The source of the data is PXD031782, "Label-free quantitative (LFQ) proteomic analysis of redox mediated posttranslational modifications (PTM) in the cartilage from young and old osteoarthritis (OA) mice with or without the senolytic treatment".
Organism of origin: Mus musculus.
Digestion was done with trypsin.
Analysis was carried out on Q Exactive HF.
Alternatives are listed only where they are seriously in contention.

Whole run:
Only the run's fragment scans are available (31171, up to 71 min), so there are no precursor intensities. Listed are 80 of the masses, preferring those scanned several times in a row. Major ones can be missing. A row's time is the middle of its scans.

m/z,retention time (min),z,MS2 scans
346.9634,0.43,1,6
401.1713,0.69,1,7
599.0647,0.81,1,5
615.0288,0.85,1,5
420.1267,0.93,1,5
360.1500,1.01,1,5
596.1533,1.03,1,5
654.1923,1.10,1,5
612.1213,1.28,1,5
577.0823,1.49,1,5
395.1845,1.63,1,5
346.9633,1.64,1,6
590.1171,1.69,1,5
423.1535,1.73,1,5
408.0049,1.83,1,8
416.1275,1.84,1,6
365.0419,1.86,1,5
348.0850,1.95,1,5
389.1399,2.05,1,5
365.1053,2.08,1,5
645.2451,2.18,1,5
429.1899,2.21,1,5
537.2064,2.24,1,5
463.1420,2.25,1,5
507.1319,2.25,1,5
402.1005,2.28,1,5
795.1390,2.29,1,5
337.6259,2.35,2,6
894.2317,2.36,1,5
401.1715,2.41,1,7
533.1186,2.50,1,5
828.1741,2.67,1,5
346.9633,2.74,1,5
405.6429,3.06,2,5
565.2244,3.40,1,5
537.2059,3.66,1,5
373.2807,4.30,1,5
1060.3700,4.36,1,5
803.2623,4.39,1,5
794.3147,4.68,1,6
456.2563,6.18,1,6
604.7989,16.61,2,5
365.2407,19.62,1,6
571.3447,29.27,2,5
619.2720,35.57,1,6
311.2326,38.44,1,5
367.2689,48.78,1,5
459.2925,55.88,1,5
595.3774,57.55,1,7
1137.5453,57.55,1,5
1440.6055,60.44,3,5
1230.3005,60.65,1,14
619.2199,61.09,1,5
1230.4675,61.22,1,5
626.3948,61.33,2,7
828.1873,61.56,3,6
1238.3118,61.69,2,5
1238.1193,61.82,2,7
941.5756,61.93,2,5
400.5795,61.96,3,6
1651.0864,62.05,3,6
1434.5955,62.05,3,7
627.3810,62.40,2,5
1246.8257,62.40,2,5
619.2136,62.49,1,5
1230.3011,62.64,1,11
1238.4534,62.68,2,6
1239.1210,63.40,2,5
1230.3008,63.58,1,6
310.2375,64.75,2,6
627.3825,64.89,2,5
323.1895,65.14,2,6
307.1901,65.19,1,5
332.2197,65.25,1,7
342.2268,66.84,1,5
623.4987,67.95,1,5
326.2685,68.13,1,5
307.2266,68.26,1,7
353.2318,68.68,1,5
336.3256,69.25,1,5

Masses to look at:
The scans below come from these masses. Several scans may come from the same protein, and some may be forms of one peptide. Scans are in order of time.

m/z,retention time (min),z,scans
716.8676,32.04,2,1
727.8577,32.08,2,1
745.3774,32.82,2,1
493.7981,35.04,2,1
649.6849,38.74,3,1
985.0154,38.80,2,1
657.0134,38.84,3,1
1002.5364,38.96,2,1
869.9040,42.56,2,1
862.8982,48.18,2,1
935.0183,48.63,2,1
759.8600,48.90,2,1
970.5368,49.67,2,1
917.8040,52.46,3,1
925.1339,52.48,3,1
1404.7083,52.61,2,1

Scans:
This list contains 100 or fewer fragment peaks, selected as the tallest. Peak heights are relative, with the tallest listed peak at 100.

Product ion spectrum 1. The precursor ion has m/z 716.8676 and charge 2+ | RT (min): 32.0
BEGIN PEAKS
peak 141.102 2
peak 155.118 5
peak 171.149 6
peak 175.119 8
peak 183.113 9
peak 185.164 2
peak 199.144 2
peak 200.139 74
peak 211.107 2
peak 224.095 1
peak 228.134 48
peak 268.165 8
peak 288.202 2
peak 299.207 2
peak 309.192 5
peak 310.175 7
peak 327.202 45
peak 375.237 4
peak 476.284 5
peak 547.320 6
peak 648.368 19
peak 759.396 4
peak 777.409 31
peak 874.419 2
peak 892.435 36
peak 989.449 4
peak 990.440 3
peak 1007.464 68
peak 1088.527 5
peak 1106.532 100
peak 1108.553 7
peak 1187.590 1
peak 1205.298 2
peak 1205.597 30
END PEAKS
Fragment assignments: 175.119 -> y1 +R, 288.202 -> y2 +L, 375.237 -> y3 +S, 476.284 -> y4 +T, 547.320 -> y5 +A, 648.368 -> y6 +T, 777.409 -> y7 +E, 892.435 -> y8 +D, 1007.464 -> y9 +D, 1106.532 -> y10 +V, 1205.597 -> y11 +V, 228.134 -> b2 +NL, 327.202 -> b3 +V, 759.396 -> y7-H2O, 874.419 -> y8-H2O, 989.449 -> y9-H2O, 990.440 -> y9-NH3, 1088.527 -> y10-H2O, 1187.590 -> y11-H2O, 211.107 -> b2-NH3, 309.192 -> b3-H2O, 310.175 -> b3-NH3, 200.139 -> a2, 299.207 -> a3, 171.149 -> VV-CO internal, 199.144 -> VV internal
Candidate: NLVVDDETATSLR
Confidence in the match: confident
From: Collagen alpha-1(XIV) chain (Col14a1, Q80X19)

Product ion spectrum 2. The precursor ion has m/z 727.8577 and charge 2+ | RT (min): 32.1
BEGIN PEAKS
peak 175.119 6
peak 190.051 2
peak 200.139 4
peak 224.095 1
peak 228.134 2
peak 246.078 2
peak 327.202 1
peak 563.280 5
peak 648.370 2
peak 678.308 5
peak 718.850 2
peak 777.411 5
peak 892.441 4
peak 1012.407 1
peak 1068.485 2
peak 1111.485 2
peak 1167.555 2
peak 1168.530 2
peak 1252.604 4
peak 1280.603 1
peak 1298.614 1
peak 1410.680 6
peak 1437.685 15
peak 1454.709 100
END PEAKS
Against scan 1, this peptide measures about 21.98 Da heavier. The peaks in common include that scan's b2, b3, y1, y6, y7 and y8.
Fragment assignments: 175.119 -> y1 +R, 648.370 -> y6, 777.411 -> y7 +E, 892.441 -> y8 +D, 228.134 -> b2 +NL, 327.202 -> b3 +V, 563.280 -> b5 +VD[Cation:Na], 678.308 -> b6 +D, 1280.603 -> b12, 1111.485 -> y10-NH3, 200.139 -> a2, 1252.604 -> a12, 718.850 -> precursor-H2O++, 1454.709 -> precursor
Candidate: NLVVDDETATSLR and a sodium ion in place of a proton (+21.982 Da), position not fixed by the fragments
Confidence in the match: probable
From: Collagen alpha-1(XIV) chain (Col14a1, Q80X19)

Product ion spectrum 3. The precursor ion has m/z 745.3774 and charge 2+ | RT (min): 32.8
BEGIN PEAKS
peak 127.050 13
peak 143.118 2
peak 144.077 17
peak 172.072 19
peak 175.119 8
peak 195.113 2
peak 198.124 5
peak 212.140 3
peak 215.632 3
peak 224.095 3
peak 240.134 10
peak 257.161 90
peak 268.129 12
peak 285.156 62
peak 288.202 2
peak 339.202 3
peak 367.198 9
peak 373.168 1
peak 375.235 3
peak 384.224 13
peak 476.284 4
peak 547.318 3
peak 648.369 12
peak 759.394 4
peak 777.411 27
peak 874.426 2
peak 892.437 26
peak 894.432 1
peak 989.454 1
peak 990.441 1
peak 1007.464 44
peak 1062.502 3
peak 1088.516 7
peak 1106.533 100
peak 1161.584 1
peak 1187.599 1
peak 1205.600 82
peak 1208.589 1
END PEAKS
Relative to scan 1, this peptide measures about 57.02 Da heavier. Recurring here: scan 1's y4, y5, y6, y7, y8, y9, y10 and y11. Moved by the same mass: that scan's b2 to 285.156, b3 to 384.224.
Fragment assignments: 175.119 -> y1 +R, 288.202 -> y2 +L, 375.235 -> y3 +S, 476.284 -> y4 +T, 547.318 -> y5 +A, 648.369 -> y6 +T, 777.411 -> y7 +E, 892.437 -> y8 +D, 1007.464 -> y9 +D, 1106.533 -> y10 +V, 1205.600 -> y11 +V, 172.072 -> b1 +[Carbamidomethyl]-N, 285.156 -> b2 +L, 384.224 -> b3 +V, 759.394 -> y7-H2O, 874.426 -> y8-H2O, 989.454 -> y9-H2O, 990.441 -> y9-NH3, 1088.516 -> y10-H2O, 1187.599 -> y11-H2O, 268.129 -> b2-NH3, 367.198 -> b3-NH3, 144.077 -> a1, 257.161 -> a2
Candidate: [Carbamidomethyl]-NLVVDDETATSLR
Confidence in the match: likely
From: Collagen alpha-1(XIV) chain (Col14a1, Q80X19), if the peptide is right

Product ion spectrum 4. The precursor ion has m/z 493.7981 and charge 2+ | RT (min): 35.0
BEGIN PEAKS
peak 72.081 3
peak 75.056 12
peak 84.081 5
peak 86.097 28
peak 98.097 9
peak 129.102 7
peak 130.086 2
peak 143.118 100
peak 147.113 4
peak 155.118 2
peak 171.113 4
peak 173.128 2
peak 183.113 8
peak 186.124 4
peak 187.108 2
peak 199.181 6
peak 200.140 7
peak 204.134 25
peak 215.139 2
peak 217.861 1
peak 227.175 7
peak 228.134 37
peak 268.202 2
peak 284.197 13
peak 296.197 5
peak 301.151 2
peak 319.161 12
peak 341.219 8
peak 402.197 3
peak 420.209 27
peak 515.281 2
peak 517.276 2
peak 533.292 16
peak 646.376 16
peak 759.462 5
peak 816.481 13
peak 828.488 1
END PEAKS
Fragment assignments: 147.113 -> y1 +K, 204.134 -> y2 +G, 319.161 -> y3 +D, 420.209 -> y4 +T, 533.292 -> y5 +I, 646.376 -> y6 +L, 759.462 -> y7 +I, 816.481 -> y8 +G, 171.113 -> b1 +[Carbamidomethyl]-I, 228.134 -> b2 +G, 341.219 -> b3 +I, 129.102 -> y1-H2O, 130.086 -> y1-NH3, 186.124 -> y2-H2O, 187.108 -> y2-NH3, 301.151 -> y3-H2O, 402.197 -> y4-H2O, 515.281 -> y5-H2O, 143.118 -> a1, 200.140 -> a2, 199.181 -> IL-CO internal, 215.139 -> IT internal, 227.175 -> IL internal, 284.197 -> GIL internal, 84.081 -> Imm-K-NH3, 86.097 -> Imm-L/I
Candidate: [Carbamidomethyl]-IGILITDGK
Confidence in the match: probable
From: Collagen alpha-1(XIV) chain (Col14a1, Q80X19)

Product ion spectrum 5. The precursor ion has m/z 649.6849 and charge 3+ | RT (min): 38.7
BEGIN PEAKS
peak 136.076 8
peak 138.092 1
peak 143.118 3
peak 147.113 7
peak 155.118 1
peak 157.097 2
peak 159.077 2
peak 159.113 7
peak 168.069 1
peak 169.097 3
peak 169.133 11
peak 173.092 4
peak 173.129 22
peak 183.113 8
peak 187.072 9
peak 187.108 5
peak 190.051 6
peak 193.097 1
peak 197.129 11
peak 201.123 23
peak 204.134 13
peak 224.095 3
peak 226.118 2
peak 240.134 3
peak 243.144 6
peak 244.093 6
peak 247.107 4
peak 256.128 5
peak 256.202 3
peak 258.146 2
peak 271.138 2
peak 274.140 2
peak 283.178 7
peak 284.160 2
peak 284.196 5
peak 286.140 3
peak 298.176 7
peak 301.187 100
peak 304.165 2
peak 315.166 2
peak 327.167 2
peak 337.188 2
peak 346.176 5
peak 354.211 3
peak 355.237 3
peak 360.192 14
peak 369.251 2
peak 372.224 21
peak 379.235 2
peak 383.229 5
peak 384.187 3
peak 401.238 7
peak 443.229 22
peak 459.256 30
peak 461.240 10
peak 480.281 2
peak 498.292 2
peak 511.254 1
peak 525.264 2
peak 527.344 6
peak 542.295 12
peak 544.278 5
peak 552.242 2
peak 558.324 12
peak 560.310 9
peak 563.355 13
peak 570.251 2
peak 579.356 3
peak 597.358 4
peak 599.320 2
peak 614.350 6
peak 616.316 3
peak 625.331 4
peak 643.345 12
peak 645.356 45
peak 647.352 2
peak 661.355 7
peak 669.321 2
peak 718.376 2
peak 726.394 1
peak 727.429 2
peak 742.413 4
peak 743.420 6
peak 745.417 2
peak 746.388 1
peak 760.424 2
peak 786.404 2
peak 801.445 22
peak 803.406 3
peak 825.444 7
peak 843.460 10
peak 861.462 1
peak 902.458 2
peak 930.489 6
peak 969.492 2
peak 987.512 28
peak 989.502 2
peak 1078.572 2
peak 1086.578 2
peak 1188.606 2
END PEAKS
Fragment assignments: 147.113 -> y1 +K, 204.134 -> y2 +G, 301.187 -> y3 +P, 372.224 -> y4 +A, 459.256 -> y5 +S, 558.324 -> y6 +V, 645.356 -> y7 +S, 801.445 -> y9 +GV, 930.489 -> y10 +E, 987.512 -> y11 +G, 1086.578 -> y12 +V, 201.123 -> b2 +VT, 401.238 -> b4 +VT, 498.292 -> b5 +P, 597.358 -> b6 +V, 760.424 -> b7 +Y, 187.108 -> y2-NH3, 283.178 -> y3-H2O, 284.160 -> y3-NH3, 354.211 -> y4-H2O, 969.492 -> y11-H2O, 183.113 -> b2-H2O, 383.229 -> b4-H2O, 480.281 -> b5-H2O, 742.413 -> b7-H2O, 843.460 -> b8-H2O, 173.129 -> a2, 157.097 -> VG internal, 159.077 -> SA internal, 169.097 -> AP internal, 169.133 -> PV-CO internal, 187.072 -> GE internal, 197.129 -> PV internal, 226.118 -> APG internal, 240.134 -> TVG-H2O internal, 244.093 -> GEG internal, 256.128 -> SAP internal, 258.146 -> TVG internal, 274.140 -> SVS internal, 286.140 -> VGE internal, 298.176 -> VTP internal, 360.192 -> PVY internal, 461.240 -> TPVY internal, 560.310 -> PVYTV internal, 136.076 -> Imm-Y
Candidate: VTVTPVYTVGEGVSVSAPGK
Confidence in the match: confident
From: Collagen alpha-1(XIV) chain (Col14a1, Q80X19)

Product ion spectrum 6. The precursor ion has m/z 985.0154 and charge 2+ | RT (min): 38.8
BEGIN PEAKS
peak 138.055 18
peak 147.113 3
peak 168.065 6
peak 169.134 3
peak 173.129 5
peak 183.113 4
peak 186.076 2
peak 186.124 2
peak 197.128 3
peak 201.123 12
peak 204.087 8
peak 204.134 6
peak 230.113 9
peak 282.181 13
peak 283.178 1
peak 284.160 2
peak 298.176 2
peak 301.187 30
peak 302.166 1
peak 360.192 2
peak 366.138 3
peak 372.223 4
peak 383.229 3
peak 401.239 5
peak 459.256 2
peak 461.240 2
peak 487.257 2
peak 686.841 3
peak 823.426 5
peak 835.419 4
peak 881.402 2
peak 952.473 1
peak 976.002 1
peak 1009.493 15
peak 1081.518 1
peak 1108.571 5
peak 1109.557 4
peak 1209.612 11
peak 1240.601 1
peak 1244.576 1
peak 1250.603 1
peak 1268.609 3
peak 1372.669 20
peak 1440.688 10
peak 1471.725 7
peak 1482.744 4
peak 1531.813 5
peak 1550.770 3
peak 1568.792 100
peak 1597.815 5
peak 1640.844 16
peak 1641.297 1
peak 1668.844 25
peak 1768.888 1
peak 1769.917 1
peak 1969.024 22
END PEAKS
Against scan 5, this peptide measures about 21.98 Da heavier. Shared peaks include that scan's b2, b4, y1, y2, y3, y4 and y5. Shifted by that mass: that scan's y10 to 952.473, y11 to 1009.493, y12 to 1108.571.
Fragment assignments: 147.113 -> y1 +K, 204.134 -> y2 +G, 301.187 -> y3 +P, 372.223 -> y4 +A, 459.256 -> y5 +S, 952.473 -> y10, 1009.493 -> y11 +G, 1108.571 -> y12 +V, 1209.612 -> y13 +T, 1372.669 -> y14 +Y, 686.841 -> y14++, 1471.725 -> y15 +V, 1568.792 -> y16 +P, 835.419 -> y17++ +T, 1768.888 -> y18 +V, 201.123 -> b2 +VT, 401.239 -> b4 +VT, 1597.815 -> b16, 1668.844 -> b17 +A, 186.124 -> y2-H2O, 283.178 -> y3-H2O, 284.160 -> y3-NH3, 1550.770 -> y16-H2O, 183.113 -> b2-H2O, 282.181 -> b3-H2O, 383.229 -> b4-H2O, 173.129 -> a2, 1640.844 -> a17, 976.002 -> precursor-H2O++, 1969.024 -> precursor, 169.134 -> PV-CO internal, 197.128 -> PV internal, 298.176 -> VTP internal, 360.192 -> PVY internal, 461.240 -> TPVY internal
Candidate: VTVTPVYTVGEGVSVSAPGK + a sodium ion in place of a proton (+21.982 Da) (site open)
Confidence in the match: probable
From: Collagen alpha-1(XIV) chain (Col14a1, Q80X19)

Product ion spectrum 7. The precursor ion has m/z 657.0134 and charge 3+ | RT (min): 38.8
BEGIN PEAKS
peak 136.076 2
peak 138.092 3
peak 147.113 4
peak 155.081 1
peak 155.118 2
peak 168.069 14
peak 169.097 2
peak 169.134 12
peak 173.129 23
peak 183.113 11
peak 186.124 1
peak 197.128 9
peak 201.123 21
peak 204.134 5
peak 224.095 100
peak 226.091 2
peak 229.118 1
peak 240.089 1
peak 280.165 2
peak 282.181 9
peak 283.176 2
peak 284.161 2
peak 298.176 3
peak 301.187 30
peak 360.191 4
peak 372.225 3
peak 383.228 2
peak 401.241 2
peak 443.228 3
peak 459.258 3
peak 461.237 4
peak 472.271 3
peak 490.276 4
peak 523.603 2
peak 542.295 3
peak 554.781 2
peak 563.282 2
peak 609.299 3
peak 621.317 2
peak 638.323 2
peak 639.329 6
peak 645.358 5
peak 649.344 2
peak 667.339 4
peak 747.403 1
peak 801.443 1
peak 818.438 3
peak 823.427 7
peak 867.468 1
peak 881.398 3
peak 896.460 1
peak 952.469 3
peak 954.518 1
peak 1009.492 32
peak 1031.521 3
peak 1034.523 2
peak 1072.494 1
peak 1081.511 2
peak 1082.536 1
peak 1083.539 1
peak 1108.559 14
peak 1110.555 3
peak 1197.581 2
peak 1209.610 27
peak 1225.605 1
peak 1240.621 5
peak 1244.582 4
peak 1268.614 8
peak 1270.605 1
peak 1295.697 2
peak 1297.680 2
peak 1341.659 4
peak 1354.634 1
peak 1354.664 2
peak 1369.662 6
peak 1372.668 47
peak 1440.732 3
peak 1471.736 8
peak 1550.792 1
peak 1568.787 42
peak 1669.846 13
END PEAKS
Same neutral mass as scan 6, in a different charge state and at about the same time. Recurring here: scan 6's y5, y10, y11, y12, y13, y14, y15 and y16.
Fragment assignments: 147.113 -> y1 +K, 204.134 -> y2 +G, 301.187 -> y3 +P, 372.225 -> y4 +A, 459.258 -> y5 +S, 645.358 -> y7 +SV, 801.443 -> y9 +GV, 952.469 -> y10 +E[Cation:Na], 1009.492 -> y11 +G, 1108.559 -> y12 +V, 554.781 -> y12++, 1209.610 -> y13 +T, 1372.668 -> y14 +Y, 1471.736 -> y15 +V, 1568.787 -> y16 +P, 1669.846 -> y17 +T, 201.123 -> b2 +VT, 401.241 -> b4 +VT, 1225.605 -> b12, 186.124 -> y2-H2O, 283.176 -> y3-H2O, 284.161 -> y3-NH3, 1354.664 -> y14-H2O, 1550.792 -> y16-H2O, 183.113 -> b2-H2O, 282.181 -> b3-H2O, 383.228 -> b4-H2O, 173.129 -> a2, 155.081 -> PG internal, 169.097 -> AP internal, 169.134 -> PV-CO internal, 197.128 -> PV internal, 280.165 -> VTP-H2O internal, 298.176 -> VTP internal, 360.191 -> PVY internal, 461.237 -> TPVY internal, 136.076 -> Imm-Y
Candidate: VTVTPVYTVGEGVSVSAPGK with a sodium ion in place of a proton (+21.982 Da); the site is not settled
Confidence in the match: probable
From: Collagen alpha-1(XIV) chain (Col14a1, Q80X19)

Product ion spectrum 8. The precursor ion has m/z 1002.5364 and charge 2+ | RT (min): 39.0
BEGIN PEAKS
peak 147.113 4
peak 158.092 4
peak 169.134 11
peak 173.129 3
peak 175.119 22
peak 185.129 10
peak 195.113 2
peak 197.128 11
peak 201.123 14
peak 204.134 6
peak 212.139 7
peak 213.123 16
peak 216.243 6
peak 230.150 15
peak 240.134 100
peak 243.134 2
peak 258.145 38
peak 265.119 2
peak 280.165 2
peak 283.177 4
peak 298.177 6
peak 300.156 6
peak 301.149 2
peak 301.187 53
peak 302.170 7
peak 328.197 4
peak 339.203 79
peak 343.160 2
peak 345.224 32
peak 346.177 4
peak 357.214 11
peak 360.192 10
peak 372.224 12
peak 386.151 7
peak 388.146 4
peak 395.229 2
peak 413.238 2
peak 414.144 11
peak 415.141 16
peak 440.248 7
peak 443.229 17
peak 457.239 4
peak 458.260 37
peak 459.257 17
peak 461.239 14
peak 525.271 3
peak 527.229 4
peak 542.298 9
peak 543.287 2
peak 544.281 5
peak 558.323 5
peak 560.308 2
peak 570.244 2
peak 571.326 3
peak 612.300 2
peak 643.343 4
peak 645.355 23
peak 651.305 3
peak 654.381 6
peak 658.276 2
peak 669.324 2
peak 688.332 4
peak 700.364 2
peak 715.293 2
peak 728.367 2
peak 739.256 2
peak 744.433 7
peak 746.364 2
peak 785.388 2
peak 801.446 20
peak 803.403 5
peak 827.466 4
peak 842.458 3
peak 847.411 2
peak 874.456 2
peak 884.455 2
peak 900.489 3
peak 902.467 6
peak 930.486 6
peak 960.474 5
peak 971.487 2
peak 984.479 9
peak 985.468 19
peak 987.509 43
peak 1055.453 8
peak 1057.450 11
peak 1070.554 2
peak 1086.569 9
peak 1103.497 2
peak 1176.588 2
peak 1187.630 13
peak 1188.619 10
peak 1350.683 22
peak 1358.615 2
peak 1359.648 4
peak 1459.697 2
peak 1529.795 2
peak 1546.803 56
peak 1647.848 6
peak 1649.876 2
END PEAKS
Compared with scan 5, this peptide measures about 57.03 Da heavier. Shared peaks include scan 5's y4, y5, y6, y7, y9, y10, y11 and y12. Moved by the same mass: scan 5's b2 to 258.145, b4 to 458.260, b6 to 654.381.
Fragment assignments: 147.113 -> y1 +K, 204.134 -> y2 +G, 301.187 -> y3 +P, 372.224 -> y4 +A, 459.257 -> y5 +S, 558.323 -> y6 +V, 645.355 -> y7 +S, 801.446 -> y9 +GV, 930.486 -> y10 +E, 987.509 -> y11 +G, 1086.569 -> y12 +V, 1187.630 -> y13 +T, 1350.683 -> y14 +Y, 1546.803 -> y16 +PV, 1647.848 -> y17 +T, 258.145 -> b2 +[Carbamidomethyl]-VT, 357.214 -> b3 +V, 458.260 -> b4 +T, 654.381 -> b6 +PV, 283.177 -> y3-H2O, 457.239 -> y10-NH3++, 1529.795 -> y16-NH3, 240.134 -> b2-H2O, 339.203 -> b3-H2O, 440.248 -> b4-H2O, 900.489 -> b8-H2O, 230.150 -> a2, 169.134 -> PV-CO internal, 173.129 -> TV-CO internal, 197.128 -> PV internal, 201.123 -> TV internal, 265.119 -> YT internal, 280.165 -> VTP-H2O internal, 298.177 -> VTP internal, 302.170 -> TVT internal, 343.160 -> VGEG internal, 360.192 -> PVY internal, 461.239 -> TPVY internal, 560.308 -> PVYTV internal
Candidate: [Carbamidomethyl]-VTVTPVYTVGEGVSVSAPGK
Confidence in the match: likely
From: Collagen alpha-1(XIV) chain (Col14a1, Q80X19), if the peptide is right

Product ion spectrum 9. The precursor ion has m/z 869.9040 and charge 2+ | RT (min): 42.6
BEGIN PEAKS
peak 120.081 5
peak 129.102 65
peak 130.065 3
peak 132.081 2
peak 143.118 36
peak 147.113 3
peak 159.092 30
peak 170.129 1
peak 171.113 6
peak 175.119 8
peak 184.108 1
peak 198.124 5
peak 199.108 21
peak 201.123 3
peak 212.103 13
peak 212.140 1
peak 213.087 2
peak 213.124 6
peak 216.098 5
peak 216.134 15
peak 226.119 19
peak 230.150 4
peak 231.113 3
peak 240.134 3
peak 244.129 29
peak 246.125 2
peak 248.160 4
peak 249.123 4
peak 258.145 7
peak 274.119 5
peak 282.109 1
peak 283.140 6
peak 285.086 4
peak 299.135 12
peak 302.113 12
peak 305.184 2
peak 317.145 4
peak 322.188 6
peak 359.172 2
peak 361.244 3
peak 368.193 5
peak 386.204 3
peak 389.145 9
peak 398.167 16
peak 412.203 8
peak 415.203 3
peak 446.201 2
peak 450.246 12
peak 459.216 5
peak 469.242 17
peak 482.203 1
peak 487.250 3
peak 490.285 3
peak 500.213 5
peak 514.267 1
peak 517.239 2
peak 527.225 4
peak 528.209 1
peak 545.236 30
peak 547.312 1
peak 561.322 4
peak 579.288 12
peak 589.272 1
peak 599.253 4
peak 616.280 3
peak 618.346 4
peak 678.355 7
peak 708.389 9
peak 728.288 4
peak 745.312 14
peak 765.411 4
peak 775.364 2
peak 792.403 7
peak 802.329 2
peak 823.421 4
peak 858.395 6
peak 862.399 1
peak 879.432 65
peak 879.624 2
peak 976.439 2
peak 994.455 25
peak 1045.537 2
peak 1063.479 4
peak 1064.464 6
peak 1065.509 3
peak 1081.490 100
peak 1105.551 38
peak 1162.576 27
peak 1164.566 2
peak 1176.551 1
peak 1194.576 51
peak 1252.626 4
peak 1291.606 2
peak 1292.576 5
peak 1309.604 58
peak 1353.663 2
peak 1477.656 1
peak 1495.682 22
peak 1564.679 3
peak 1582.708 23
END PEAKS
Fragment assignments: 175.119 -> y1 +R, 322.188 -> y2 +F, 450.246 -> y3 +Q, 579.288 -> y4 +E, 678.355 -> y5 +V, 792.403 -> y6 +N, 879.432 -> y7 +S, 994.455 -> y8 +D, 1081.490 -> y9 +S, 1194.576 -> y10 +I, 1309.604 -> y11 +D, 1495.682 -> y12 +W, 1582.708 -> y13 +S, 244.129 -> b2 +[Carbamidomethyl]-VS, 545.236 -> b4 +WD, 1564.679 -> b13, 862.399 -> y7-NH3, 976.439 -> y8-H2O, 1063.479 -> y9-H2O, 1064.464 -> y9-NH3, 589.272 -> y10-NH3++, 1292.576 -> y11-NH3, 226.119 -> b2-H2O, 412.203 -> b3-H2O, 527.225 -> b4-H2O, 129.102 -> a1, 216.134 -> a2, 517.239 -> a4, 201.123 -> IS internal, 246.125 -> SW-CO internal, 274.119 -> SW internal, 302.113 -> WD internal, 389.145 -> SWD internal, 120.081 -> Imm-F, 159.092 -> Imm-W
Candidate: [Carbamidomethyl]-VSWDISDSNVEQFR
Confidence in the match: likely
From: Collagen alpha-1(XIV) chain (Col14a1, Q80X19), if the peptide is right

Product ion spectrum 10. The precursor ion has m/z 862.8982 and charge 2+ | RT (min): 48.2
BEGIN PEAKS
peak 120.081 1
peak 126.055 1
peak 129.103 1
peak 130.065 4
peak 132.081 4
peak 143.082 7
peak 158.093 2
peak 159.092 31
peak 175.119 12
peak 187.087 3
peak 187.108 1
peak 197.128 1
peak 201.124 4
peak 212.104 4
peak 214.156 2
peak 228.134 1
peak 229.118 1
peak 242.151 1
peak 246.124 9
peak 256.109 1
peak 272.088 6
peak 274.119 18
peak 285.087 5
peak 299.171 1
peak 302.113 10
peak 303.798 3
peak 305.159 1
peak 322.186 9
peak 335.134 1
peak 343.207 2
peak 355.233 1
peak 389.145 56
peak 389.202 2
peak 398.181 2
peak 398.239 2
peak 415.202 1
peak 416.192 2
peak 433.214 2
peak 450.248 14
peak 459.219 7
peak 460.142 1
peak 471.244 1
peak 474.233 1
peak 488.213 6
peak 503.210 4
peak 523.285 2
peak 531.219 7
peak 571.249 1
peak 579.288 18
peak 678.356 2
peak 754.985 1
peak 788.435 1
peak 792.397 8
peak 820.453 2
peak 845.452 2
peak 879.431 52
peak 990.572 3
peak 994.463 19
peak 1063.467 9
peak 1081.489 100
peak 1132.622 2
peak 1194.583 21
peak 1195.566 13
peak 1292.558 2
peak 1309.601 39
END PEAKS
Fragment assignments: 175.119 -> y1 +R, 322.186 -> y2 +F, 450.248 -> y3 +Q, 579.288 -> y4 +E, 678.356 -> y5 +V, 792.397 -> y6 +N, 879.431 -> y7 +S, 994.463 -> y8 +D, 1081.489 -> y9 +S, 1194.583 -> y10 +I, 1309.601 -> y11 +D, 143.082 -> b1 +[Carbamyl]-V, 416.192 -> b3 +SW, 531.219 -> b4 +D, 158.093 -> y1-NH3, 305.159 -> y2-NH3, 433.214 -> y3-NH3, 212.104 -> b2-H2O, 398.181 -> b3-H2O, 201.124 -> IS internal, 229.118 -> DI internal, 246.124 -> SW-CO internal, 256.109 -> SW-H2O internal, 274.119 -> SW internal, 302.113 -> WD internal, 389.145 -> SWD internal, 120.081 -> Imm-F, 159.092 -> Imm-W
Candidate: [Carbamyl]-VSWDISDSNVEQFR
Confidence in the match: probable
From: Collagen alpha-1(XIV) chain (Col14a1, Q80X19)

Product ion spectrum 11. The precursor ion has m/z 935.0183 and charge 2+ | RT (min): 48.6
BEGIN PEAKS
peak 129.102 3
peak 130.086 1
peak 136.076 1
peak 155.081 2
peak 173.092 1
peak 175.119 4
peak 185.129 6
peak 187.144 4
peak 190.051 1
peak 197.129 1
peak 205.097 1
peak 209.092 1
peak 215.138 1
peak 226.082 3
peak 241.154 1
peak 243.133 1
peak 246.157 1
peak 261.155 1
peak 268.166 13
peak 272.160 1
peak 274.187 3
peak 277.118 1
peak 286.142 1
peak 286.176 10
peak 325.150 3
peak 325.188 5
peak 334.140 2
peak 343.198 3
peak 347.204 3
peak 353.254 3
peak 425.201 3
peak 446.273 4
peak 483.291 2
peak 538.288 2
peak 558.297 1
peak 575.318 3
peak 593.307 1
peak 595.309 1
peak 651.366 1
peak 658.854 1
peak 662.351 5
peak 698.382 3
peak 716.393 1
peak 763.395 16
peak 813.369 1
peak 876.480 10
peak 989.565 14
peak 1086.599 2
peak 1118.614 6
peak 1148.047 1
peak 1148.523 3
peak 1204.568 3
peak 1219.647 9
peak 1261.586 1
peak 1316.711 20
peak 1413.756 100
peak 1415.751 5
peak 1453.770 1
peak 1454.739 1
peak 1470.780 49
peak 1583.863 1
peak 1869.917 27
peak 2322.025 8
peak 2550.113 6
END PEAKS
Fragment assignments: 175.119 -> y1 +R, 246.157 -> y2 +A, 347.204 -> y3 +T, 446.273 -> y4 +V, 575.318 -> y5 +E, 662.351 -> y6 +S, 763.395 -> y7 +T, 876.480 -> y8 +I, 989.565 -> y9 +L, 1118.614 -> y10 +E, 1219.647 -> y11 +T, 1316.711 -> y12 +P, 658.854 -> y12++, 1413.756 -> y13 +P, 1470.780 -> y14 +G, 1583.863 -> y15 +I, 185.129 -> b2 +LA, 286.176 -> b3 +T, 558.297 -> y5-NH3, 698.382 -> y13-H2O++, 1453.770 -> y14-NH3, 268.166 -> b3-H2O, 155.081 -> GP internal, 173.092 -> AT internal, 187.144 -> TI-CO internal, 197.129 -> TI-H2O internal, 215.138 -> TI internal, 243.133 -> EL internal, 272.160 -> TIG internal, 343.198 -> ATIG internal, 425.201 -> PPTE internal, 538.288 -> PPTEL internal
Candidate: LATIGPPTELITSEVTAR
Confidence in the match: confident
From: Collagen alpha-1(XIV) chain (Col14a1, Q80X19)

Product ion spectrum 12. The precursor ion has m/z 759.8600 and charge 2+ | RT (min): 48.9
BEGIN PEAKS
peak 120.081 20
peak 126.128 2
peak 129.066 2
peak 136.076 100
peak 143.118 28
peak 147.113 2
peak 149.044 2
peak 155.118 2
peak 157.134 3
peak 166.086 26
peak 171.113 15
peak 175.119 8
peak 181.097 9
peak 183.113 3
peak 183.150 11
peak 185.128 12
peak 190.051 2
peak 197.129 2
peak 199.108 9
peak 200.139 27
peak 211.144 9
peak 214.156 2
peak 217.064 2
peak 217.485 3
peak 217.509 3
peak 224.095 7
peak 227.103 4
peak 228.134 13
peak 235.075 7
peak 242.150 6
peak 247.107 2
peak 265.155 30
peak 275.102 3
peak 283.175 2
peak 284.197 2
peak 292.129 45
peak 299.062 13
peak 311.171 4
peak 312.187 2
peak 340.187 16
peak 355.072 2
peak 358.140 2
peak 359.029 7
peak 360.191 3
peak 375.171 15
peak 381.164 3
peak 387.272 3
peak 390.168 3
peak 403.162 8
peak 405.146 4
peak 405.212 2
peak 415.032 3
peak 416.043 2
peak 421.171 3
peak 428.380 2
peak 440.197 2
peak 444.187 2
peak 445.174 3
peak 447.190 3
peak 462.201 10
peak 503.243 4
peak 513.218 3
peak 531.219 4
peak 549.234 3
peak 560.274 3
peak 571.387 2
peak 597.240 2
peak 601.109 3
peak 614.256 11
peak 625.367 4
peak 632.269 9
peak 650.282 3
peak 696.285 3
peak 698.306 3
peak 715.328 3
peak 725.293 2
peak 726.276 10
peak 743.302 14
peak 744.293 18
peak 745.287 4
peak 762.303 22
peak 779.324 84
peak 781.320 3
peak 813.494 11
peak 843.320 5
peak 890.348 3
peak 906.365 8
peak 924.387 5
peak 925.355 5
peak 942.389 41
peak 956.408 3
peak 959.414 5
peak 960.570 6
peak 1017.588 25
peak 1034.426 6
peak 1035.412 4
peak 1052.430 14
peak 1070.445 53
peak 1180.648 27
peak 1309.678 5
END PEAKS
Fragment assignments: 166.086 -> y1 +F, 265.155 -> y2 +V, 228.134 -> b2 +NL, 375.171 -> b3 +M[Oxidation], 462.201 -> b4 +S, 549.234 -> b5 +S, 650.282 -> b6 +T, 779.324 -> b7 +E, 942.389 -> b8 +Y, 1070.445 -> b9 +Q, 311.171 -> b3-CH4SO, 358.140 -> b3-NH3, 444.187 -> b4-H2O, 445.174 -> b4-NH3, 531.219 -> b5-H2O, 632.269 -> b6-H2O, 715.328 -> b7-CH4SO, 762.303 -> b7-NH3, 925.355 -> b8-NH3, 1052.430 -> b9-H2O, 200.139 -> a2, 143.118 -> AV-CO internal, 157.134 -> IA-CO internal, 171.113 -> AV internal, 185.128 -> IA internal, 214.156 -> QI-CO internal, 217.064 -> M[Oxidation]S-H2O internal, 235.075 -> M[Oxidation]S internal, 242.150 -> QI internal, 284.197 -> IAV internal, 292.129 -> YQ internal, 403.162 -> EYQ-H2O internal, 405.212 -> YQI internal, 421.171 -> EYQ internal, 120.081 -> Imm-F, 136.076 -> Imm-Y
Candidate: NLM[Oxidation]SSTEYQIAVF
Confidence in the match: confident
From: Collagen alpha-1(XIV) chain (Col14a1, Q80X19)

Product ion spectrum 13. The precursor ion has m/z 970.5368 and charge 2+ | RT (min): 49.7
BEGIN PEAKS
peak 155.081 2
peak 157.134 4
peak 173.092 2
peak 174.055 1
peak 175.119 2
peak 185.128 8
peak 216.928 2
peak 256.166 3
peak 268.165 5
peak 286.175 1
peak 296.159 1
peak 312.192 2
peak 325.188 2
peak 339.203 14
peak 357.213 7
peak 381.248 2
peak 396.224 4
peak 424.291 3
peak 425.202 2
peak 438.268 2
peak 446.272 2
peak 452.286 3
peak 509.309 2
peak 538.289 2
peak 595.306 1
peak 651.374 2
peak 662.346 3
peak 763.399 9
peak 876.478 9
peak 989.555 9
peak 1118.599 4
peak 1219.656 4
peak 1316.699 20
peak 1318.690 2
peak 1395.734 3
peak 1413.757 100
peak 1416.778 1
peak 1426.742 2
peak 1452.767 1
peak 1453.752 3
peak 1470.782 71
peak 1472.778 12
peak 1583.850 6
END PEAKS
Relative to scan 11, the neutral mass is about 71.04 Da heavier. Shared peaks include that scan's y8, y9, y10, y11, y12, y13, y14 and y15. Shifted by that mass: scan 11's b2 to 256.166 (b3 here), b3 to 357.213 (b4 here).
Fragment assignments: 175.119 -> y1 +R, 446.272 -> y4 +VTA, 662.346 -> y6 +SE, 763.399 -> y7 +T, 876.478 -> y8 +I, 989.555 -> y9 +L, 1118.599 -> y10 +E, 1219.656 -> y11 +T, 1316.699 -> y12 +P, 1413.757 -> y13 +P, 1470.782 -> y14 +G, 1583.850 -> y15 +I, 185.128 -> b2 +AL, 256.166 -> b3 +A, 357.213 -> b4 +T, 1395.734 -> y13-H2O, 1452.767 -> y14-H2O, 1453.752 -> y14-NH3, 339.203 -> b4-H2O, 452.286 -> b5-H2O, 509.309 -> b6-H2O, 157.134 -> a2, 155.081 -> GP internal, 173.092 -> AT internal, 268.165 -> IGP internal, 286.175 -> LAT internal, 296.159 -> PPT internal, 425.202 -> PPTE internal, 538.289 -> PPTEL internal, 651.374 -> PPTELI internal
Candidate: ALATIGPPTELITSEVTAR
Confidence in the match: confident
From: Collagen alpha-1(XIV) chain (Col14a1, Q80X19)

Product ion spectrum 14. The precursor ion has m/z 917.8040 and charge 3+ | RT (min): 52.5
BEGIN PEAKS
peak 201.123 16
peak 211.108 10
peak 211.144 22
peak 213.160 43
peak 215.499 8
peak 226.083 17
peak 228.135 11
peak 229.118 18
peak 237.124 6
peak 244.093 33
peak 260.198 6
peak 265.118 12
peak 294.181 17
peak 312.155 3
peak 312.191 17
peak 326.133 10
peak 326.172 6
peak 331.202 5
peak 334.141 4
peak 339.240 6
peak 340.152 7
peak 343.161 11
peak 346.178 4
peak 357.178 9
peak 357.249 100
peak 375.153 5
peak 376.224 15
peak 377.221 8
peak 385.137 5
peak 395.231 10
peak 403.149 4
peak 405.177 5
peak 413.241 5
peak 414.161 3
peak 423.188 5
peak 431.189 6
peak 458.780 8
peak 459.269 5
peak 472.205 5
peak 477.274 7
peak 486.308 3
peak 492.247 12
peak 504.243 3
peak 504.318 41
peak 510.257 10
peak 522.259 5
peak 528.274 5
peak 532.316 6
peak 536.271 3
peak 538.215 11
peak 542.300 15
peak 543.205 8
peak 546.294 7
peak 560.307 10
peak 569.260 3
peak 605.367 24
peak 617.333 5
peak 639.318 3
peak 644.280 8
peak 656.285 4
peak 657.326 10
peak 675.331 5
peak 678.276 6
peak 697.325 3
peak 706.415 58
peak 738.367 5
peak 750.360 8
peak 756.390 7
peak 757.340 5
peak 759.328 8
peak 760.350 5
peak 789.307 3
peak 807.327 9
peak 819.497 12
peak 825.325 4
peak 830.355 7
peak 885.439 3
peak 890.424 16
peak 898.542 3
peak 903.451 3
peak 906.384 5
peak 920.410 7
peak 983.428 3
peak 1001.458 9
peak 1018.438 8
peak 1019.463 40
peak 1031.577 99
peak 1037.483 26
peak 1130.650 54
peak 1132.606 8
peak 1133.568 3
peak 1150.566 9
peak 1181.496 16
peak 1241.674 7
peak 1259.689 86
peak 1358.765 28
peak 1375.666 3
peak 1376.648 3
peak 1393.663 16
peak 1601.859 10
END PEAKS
Fragment assignments: 260.198 -> y2 +LK, 357.249 -> y3 +P, 504.318 -> y4 +F, 605.367 -> y5 +T, 706.415 -> y6 +T, 819.497 -> y7 +I, 458.780 -> y8++ +P, 1031.577 -> y9 +D, 1130.650 -> y10 +V, 1259.689 -> y11 +E, 1358.765 -> y12 +V, 1601.859 -> y14 +NE, 213.160 -> b2 +IV, 376.224 -> b3 +Y, 477.274 -> b4 +T, 750.360 -> b7 +SAD, 1037.483 -> b10 +GTE, 1150.566 -> b11 +I, 1393.663 -> b13 +NE, 339.240 -> y3-H2O, 486.308 -> y4-H2O, 294.181 -> y5-H2O++, 898.542 -> y8-H2O, 1241.674 -> y11-H2O, 459.269 -> b4-H2O, 546.294 -> b5-H2O, 617.333 -> b6-H2O, 890.424 -> b9-H2O, 1019.463 -> b10-H2O, 201.123 -> EV-CO internal, 211.108 -> EV-H2O internal, 211.144 -> PI internal, 226.083 -> NE-H2O internal, 228.135 -> IN internal, 229.118 -> EV internal, 237.124 -> YT-CO internal, 244.093 -> NE internal, 265.118 -> YT internal, 312.155 -> VDP internal, 312.191 -> PIT internal, 326.172 -> DPI internal, 343.161 -> NEV internal, 346.178 -> TFP internal, 357.178 -> EIN internal, 375.153 -> TSAD internal, 403.149 -> DGTE internal, 413.241 -> PITT internal, 423.188 -> YTSA internal, 472.205 -> NEVE internal, 560.307 -> PITTF internal
Candidate: IVYTSADGTEINEVEVDPITTFPLK
Confidence in the match: confident
From: Collagen alpha-1(XIV) chain (Col14a1, Q80X19)

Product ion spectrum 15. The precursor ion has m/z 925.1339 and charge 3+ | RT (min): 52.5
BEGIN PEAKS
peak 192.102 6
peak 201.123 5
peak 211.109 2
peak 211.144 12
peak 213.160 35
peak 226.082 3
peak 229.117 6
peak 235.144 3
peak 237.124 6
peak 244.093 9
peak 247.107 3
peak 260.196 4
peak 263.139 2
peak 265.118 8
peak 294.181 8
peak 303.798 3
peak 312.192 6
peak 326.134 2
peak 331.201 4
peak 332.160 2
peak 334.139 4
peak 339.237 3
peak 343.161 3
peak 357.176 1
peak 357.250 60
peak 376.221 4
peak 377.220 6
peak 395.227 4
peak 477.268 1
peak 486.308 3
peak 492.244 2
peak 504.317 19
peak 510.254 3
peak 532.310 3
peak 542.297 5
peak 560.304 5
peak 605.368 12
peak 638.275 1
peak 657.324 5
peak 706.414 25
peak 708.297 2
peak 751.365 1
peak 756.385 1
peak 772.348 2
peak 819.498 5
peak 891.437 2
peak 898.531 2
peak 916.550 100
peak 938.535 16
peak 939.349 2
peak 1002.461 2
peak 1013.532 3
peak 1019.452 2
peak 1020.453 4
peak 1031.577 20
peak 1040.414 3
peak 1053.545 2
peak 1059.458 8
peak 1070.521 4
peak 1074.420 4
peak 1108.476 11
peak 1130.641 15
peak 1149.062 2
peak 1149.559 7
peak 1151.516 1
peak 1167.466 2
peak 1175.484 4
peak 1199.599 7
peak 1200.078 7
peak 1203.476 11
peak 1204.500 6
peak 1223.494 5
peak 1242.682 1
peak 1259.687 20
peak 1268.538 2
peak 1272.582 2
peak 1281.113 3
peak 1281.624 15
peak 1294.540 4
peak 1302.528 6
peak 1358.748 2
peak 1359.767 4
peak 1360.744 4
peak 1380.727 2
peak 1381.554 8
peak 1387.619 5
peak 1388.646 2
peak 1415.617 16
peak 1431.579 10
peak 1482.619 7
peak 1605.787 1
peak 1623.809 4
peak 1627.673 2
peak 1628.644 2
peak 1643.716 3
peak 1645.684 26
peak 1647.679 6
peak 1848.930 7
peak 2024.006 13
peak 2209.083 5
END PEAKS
Compared with scan 14, the neutral mass is about 21.99 Da heavier. Shared peaks include that scan's y4, y5, y6, y7, y9, y10, y11 and y12.
Fragment assignments: 260.196 -> y2 +LK, 357.250 -> y3 +P, 504.317 -> y4 +F, 605.368 -> y5 +T, 706.414 -> y6 +T, 819.498 -> y7 +I, 916.550 -> y8 +P, 1031.577 -> y9 +D, 1130.641 -> y10 +V, 1259.687 -> y11 +E, 1358.748 -> y12 +V, 1623.809 -> y14 +NE[Cation:Na], 2024.006 -> y18, 1149.062 -> y21++ +SAD, 1199.599 -> y22++ +T, 1281.113 -> y23++ +Y, 213.160 -> b2 +IV, 376.221 -> b3 +Y, 477.268 -> b4 +T, 1415.617 -> b13, 1643.716 -> b15 +VE, 339.237 -> y3-H2O, 486.308 -> y4-H2O, 294.181 -> y5-H2O++, 898.531 -> y8-H2O, 1242.682 -> y11-NH3, 1605.787 -> y14-H2O, 1848.930 -> y16-NH3, 1272.582 -> y23-NH3++, 1019.452 -> b10-H2O, 201.123 -> VE-CO internal, 211.109 -> VE-H2O internal, 211.144 -> PI internal, 229.117 -> VE internal, 235.144 -> VY-CO internal, 237.124 -> YT-CO internal, 244.093 -> ADG internal, 247.107 -> YT-H2O internal, 263.139 -> VY internal, 265.118 -> YT internal, 312.192 -> PIT internal, 357.176 -> EIN internal, 560.304 -> PITTF internal
Candidate: IVYTSADGTEINEVEVDPITTFPLK plus a sodium ion in place of a proton (+21.982 Da), site not determined
Confidence in the match: probable
From: Collagen alpha-1(XIV) chain (Col14a1, Q80X19)

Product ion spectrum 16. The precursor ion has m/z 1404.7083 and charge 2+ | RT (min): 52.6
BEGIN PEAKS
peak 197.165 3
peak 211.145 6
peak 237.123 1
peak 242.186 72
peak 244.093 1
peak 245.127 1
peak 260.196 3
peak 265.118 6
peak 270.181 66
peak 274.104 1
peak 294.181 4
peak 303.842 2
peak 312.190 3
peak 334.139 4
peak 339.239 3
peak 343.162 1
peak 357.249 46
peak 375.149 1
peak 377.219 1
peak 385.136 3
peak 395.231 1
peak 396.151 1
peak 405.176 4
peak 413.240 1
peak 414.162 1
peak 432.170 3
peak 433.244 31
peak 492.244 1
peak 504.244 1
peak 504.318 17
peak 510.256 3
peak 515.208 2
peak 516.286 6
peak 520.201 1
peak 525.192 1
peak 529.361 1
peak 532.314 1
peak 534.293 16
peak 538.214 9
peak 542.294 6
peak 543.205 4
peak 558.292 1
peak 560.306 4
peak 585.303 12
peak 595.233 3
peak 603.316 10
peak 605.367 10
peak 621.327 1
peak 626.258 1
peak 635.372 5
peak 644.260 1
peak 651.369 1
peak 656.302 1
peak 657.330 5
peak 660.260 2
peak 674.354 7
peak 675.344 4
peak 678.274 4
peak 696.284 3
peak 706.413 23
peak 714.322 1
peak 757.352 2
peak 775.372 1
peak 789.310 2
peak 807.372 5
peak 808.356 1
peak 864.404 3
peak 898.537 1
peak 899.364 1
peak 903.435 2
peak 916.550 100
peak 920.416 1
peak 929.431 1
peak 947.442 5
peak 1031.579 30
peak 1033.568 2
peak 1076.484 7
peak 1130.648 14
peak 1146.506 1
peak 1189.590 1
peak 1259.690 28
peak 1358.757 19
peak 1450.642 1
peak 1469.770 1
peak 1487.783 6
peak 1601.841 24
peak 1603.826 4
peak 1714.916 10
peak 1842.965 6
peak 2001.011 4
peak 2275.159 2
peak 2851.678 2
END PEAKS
Against scan 14, the neutral mass is about 57.01 Da heavier. Shared peaks include scan 14's y4, y5, y6, y9, y10, y11, y12 and y14. Shifted by that mass: scan 14's b3 to 433.244, b4 to 534.293.
Fragment assignments: 260.196 -> y2 +LK, 357.249 -> y3 +P, 504.318 -> y4 +F, 605.367 -> y5 +T, 706.413 -> y6 +T, 916.550 -> y8 +PI, 1031.579 -> y9 +D, 1130.648 -> y10 +V, 1259.690 -> y11 +E, 1358.757 -> y12 +V, 1487.783 -> y13 +E, 1601.841 -> y14 +N, 1714.916 -> y15 +I, 270.181 -> b2 +[Carbamidomethyl]-IV, 433.244 -> b3 +Y, 534.293 -> b4 +T, 621.327 -> b5 +S, 864.404 -> b8 +ADG, 339.239 -> y3-H2O, 898.537 -> y8-H2O, 516.286 -> b4-H2O, 603.316 -> b5-H2O, 674.354 -> b6-H2O, 947.442 -> b9-H2O, 1076.484 -> b10-H2O, 242.186 -> a2, 211.145 -> PI internal, 237.123 -> YT-CO internal, 244.093 -> NE internal, 245.127 -> FP internal, 265.118 -> YT internal, 274.104 -> SAD internal, 294.181 -> PIT-H2O internal, 312.190 -> PIT internal, 343.162 -> NEV internal, 375.149 -> TSAD internal, 413.240 -> PITT internal, 560.306 -> PITTF internal
Candidate: [Carbamidomethyl]-IVYTSADGTEINEVEVDPITTFPLK
Confidence in the match: likely
From: Collagen alpha-1(XIV) chain (Col14a1, Q80X19), if the peptide is right

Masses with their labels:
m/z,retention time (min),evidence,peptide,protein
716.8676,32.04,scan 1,NLVVDDETATSLR,Col14a1
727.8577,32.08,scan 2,"NLVVDDETATSLR plus a sodium ion in place of a proton (+21.982 Da), site not determined",Col14a1
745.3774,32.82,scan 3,[Carbamidomethyl]-NLVVDDETATSLR (uncertain),"Col14a1, if the peptide is right"
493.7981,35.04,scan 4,[Carbamidomethyl]-IGILITDGK,Col14a1
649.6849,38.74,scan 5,VTVTPVYTVGEGVSVSAPGK,Col14a1
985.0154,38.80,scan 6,VTVTPVYTVGEGVSVSAPGK + a sodium ion in place of a proton (+21.982 Da) (site open),Col14a1
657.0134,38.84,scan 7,"VTVTPVYTVGEGVSVSAPGK, carrying a sodium ion in place of a proton (+21.982 Da) at an undetermined site",Col14a1
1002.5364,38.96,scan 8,[Carbamidomethyl]-VTVTPVYTVGEGVSVSAPGK (uncertain),"Col14a1, if the peptide is right"
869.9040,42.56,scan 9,[Carbamidomethyl]-VSWDISDSNVEQFR (uncertain),"Col14a1, if the peptide is right"
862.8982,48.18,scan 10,[Carbamyl]-VSWDISDSNVEQFR,Col14a1
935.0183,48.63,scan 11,LATIGPPTELITSEVTAR,Col14a1
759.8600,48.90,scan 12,NLM[Oxidation]SSTEYQIAVF,Col14a1
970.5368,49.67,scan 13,ALATIGPPTELITSEVTAR,Col14a1
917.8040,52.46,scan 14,IVYTSADGTEINEVEVDPITTFPLK,Col14a1
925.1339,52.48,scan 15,IVYTSADGTEINEVEVDPITTFPLK + a sodium ion in place of a proton (+21.982 Da) (site open),Col14a1
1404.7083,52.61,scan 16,[Carbamidomethyl]-IVYTSADGTEINEVEVDPITTFPLK (uncertain),"Col14a1, if the peptide is right"

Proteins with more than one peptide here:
- Scans 1, 2, 4, 5, 6, 7, 10, 11, 12, 13, 14 and 15: 8 peptides of Collagen alpha-1(XIV) chain (Col14a1, Q80X19). These scans cover residues 263-271, 350-368, 412-424, 568-592, 741-767 and 807-826 of its 1797 residues. Scans 3, 8, 9 and 16 may belong here too.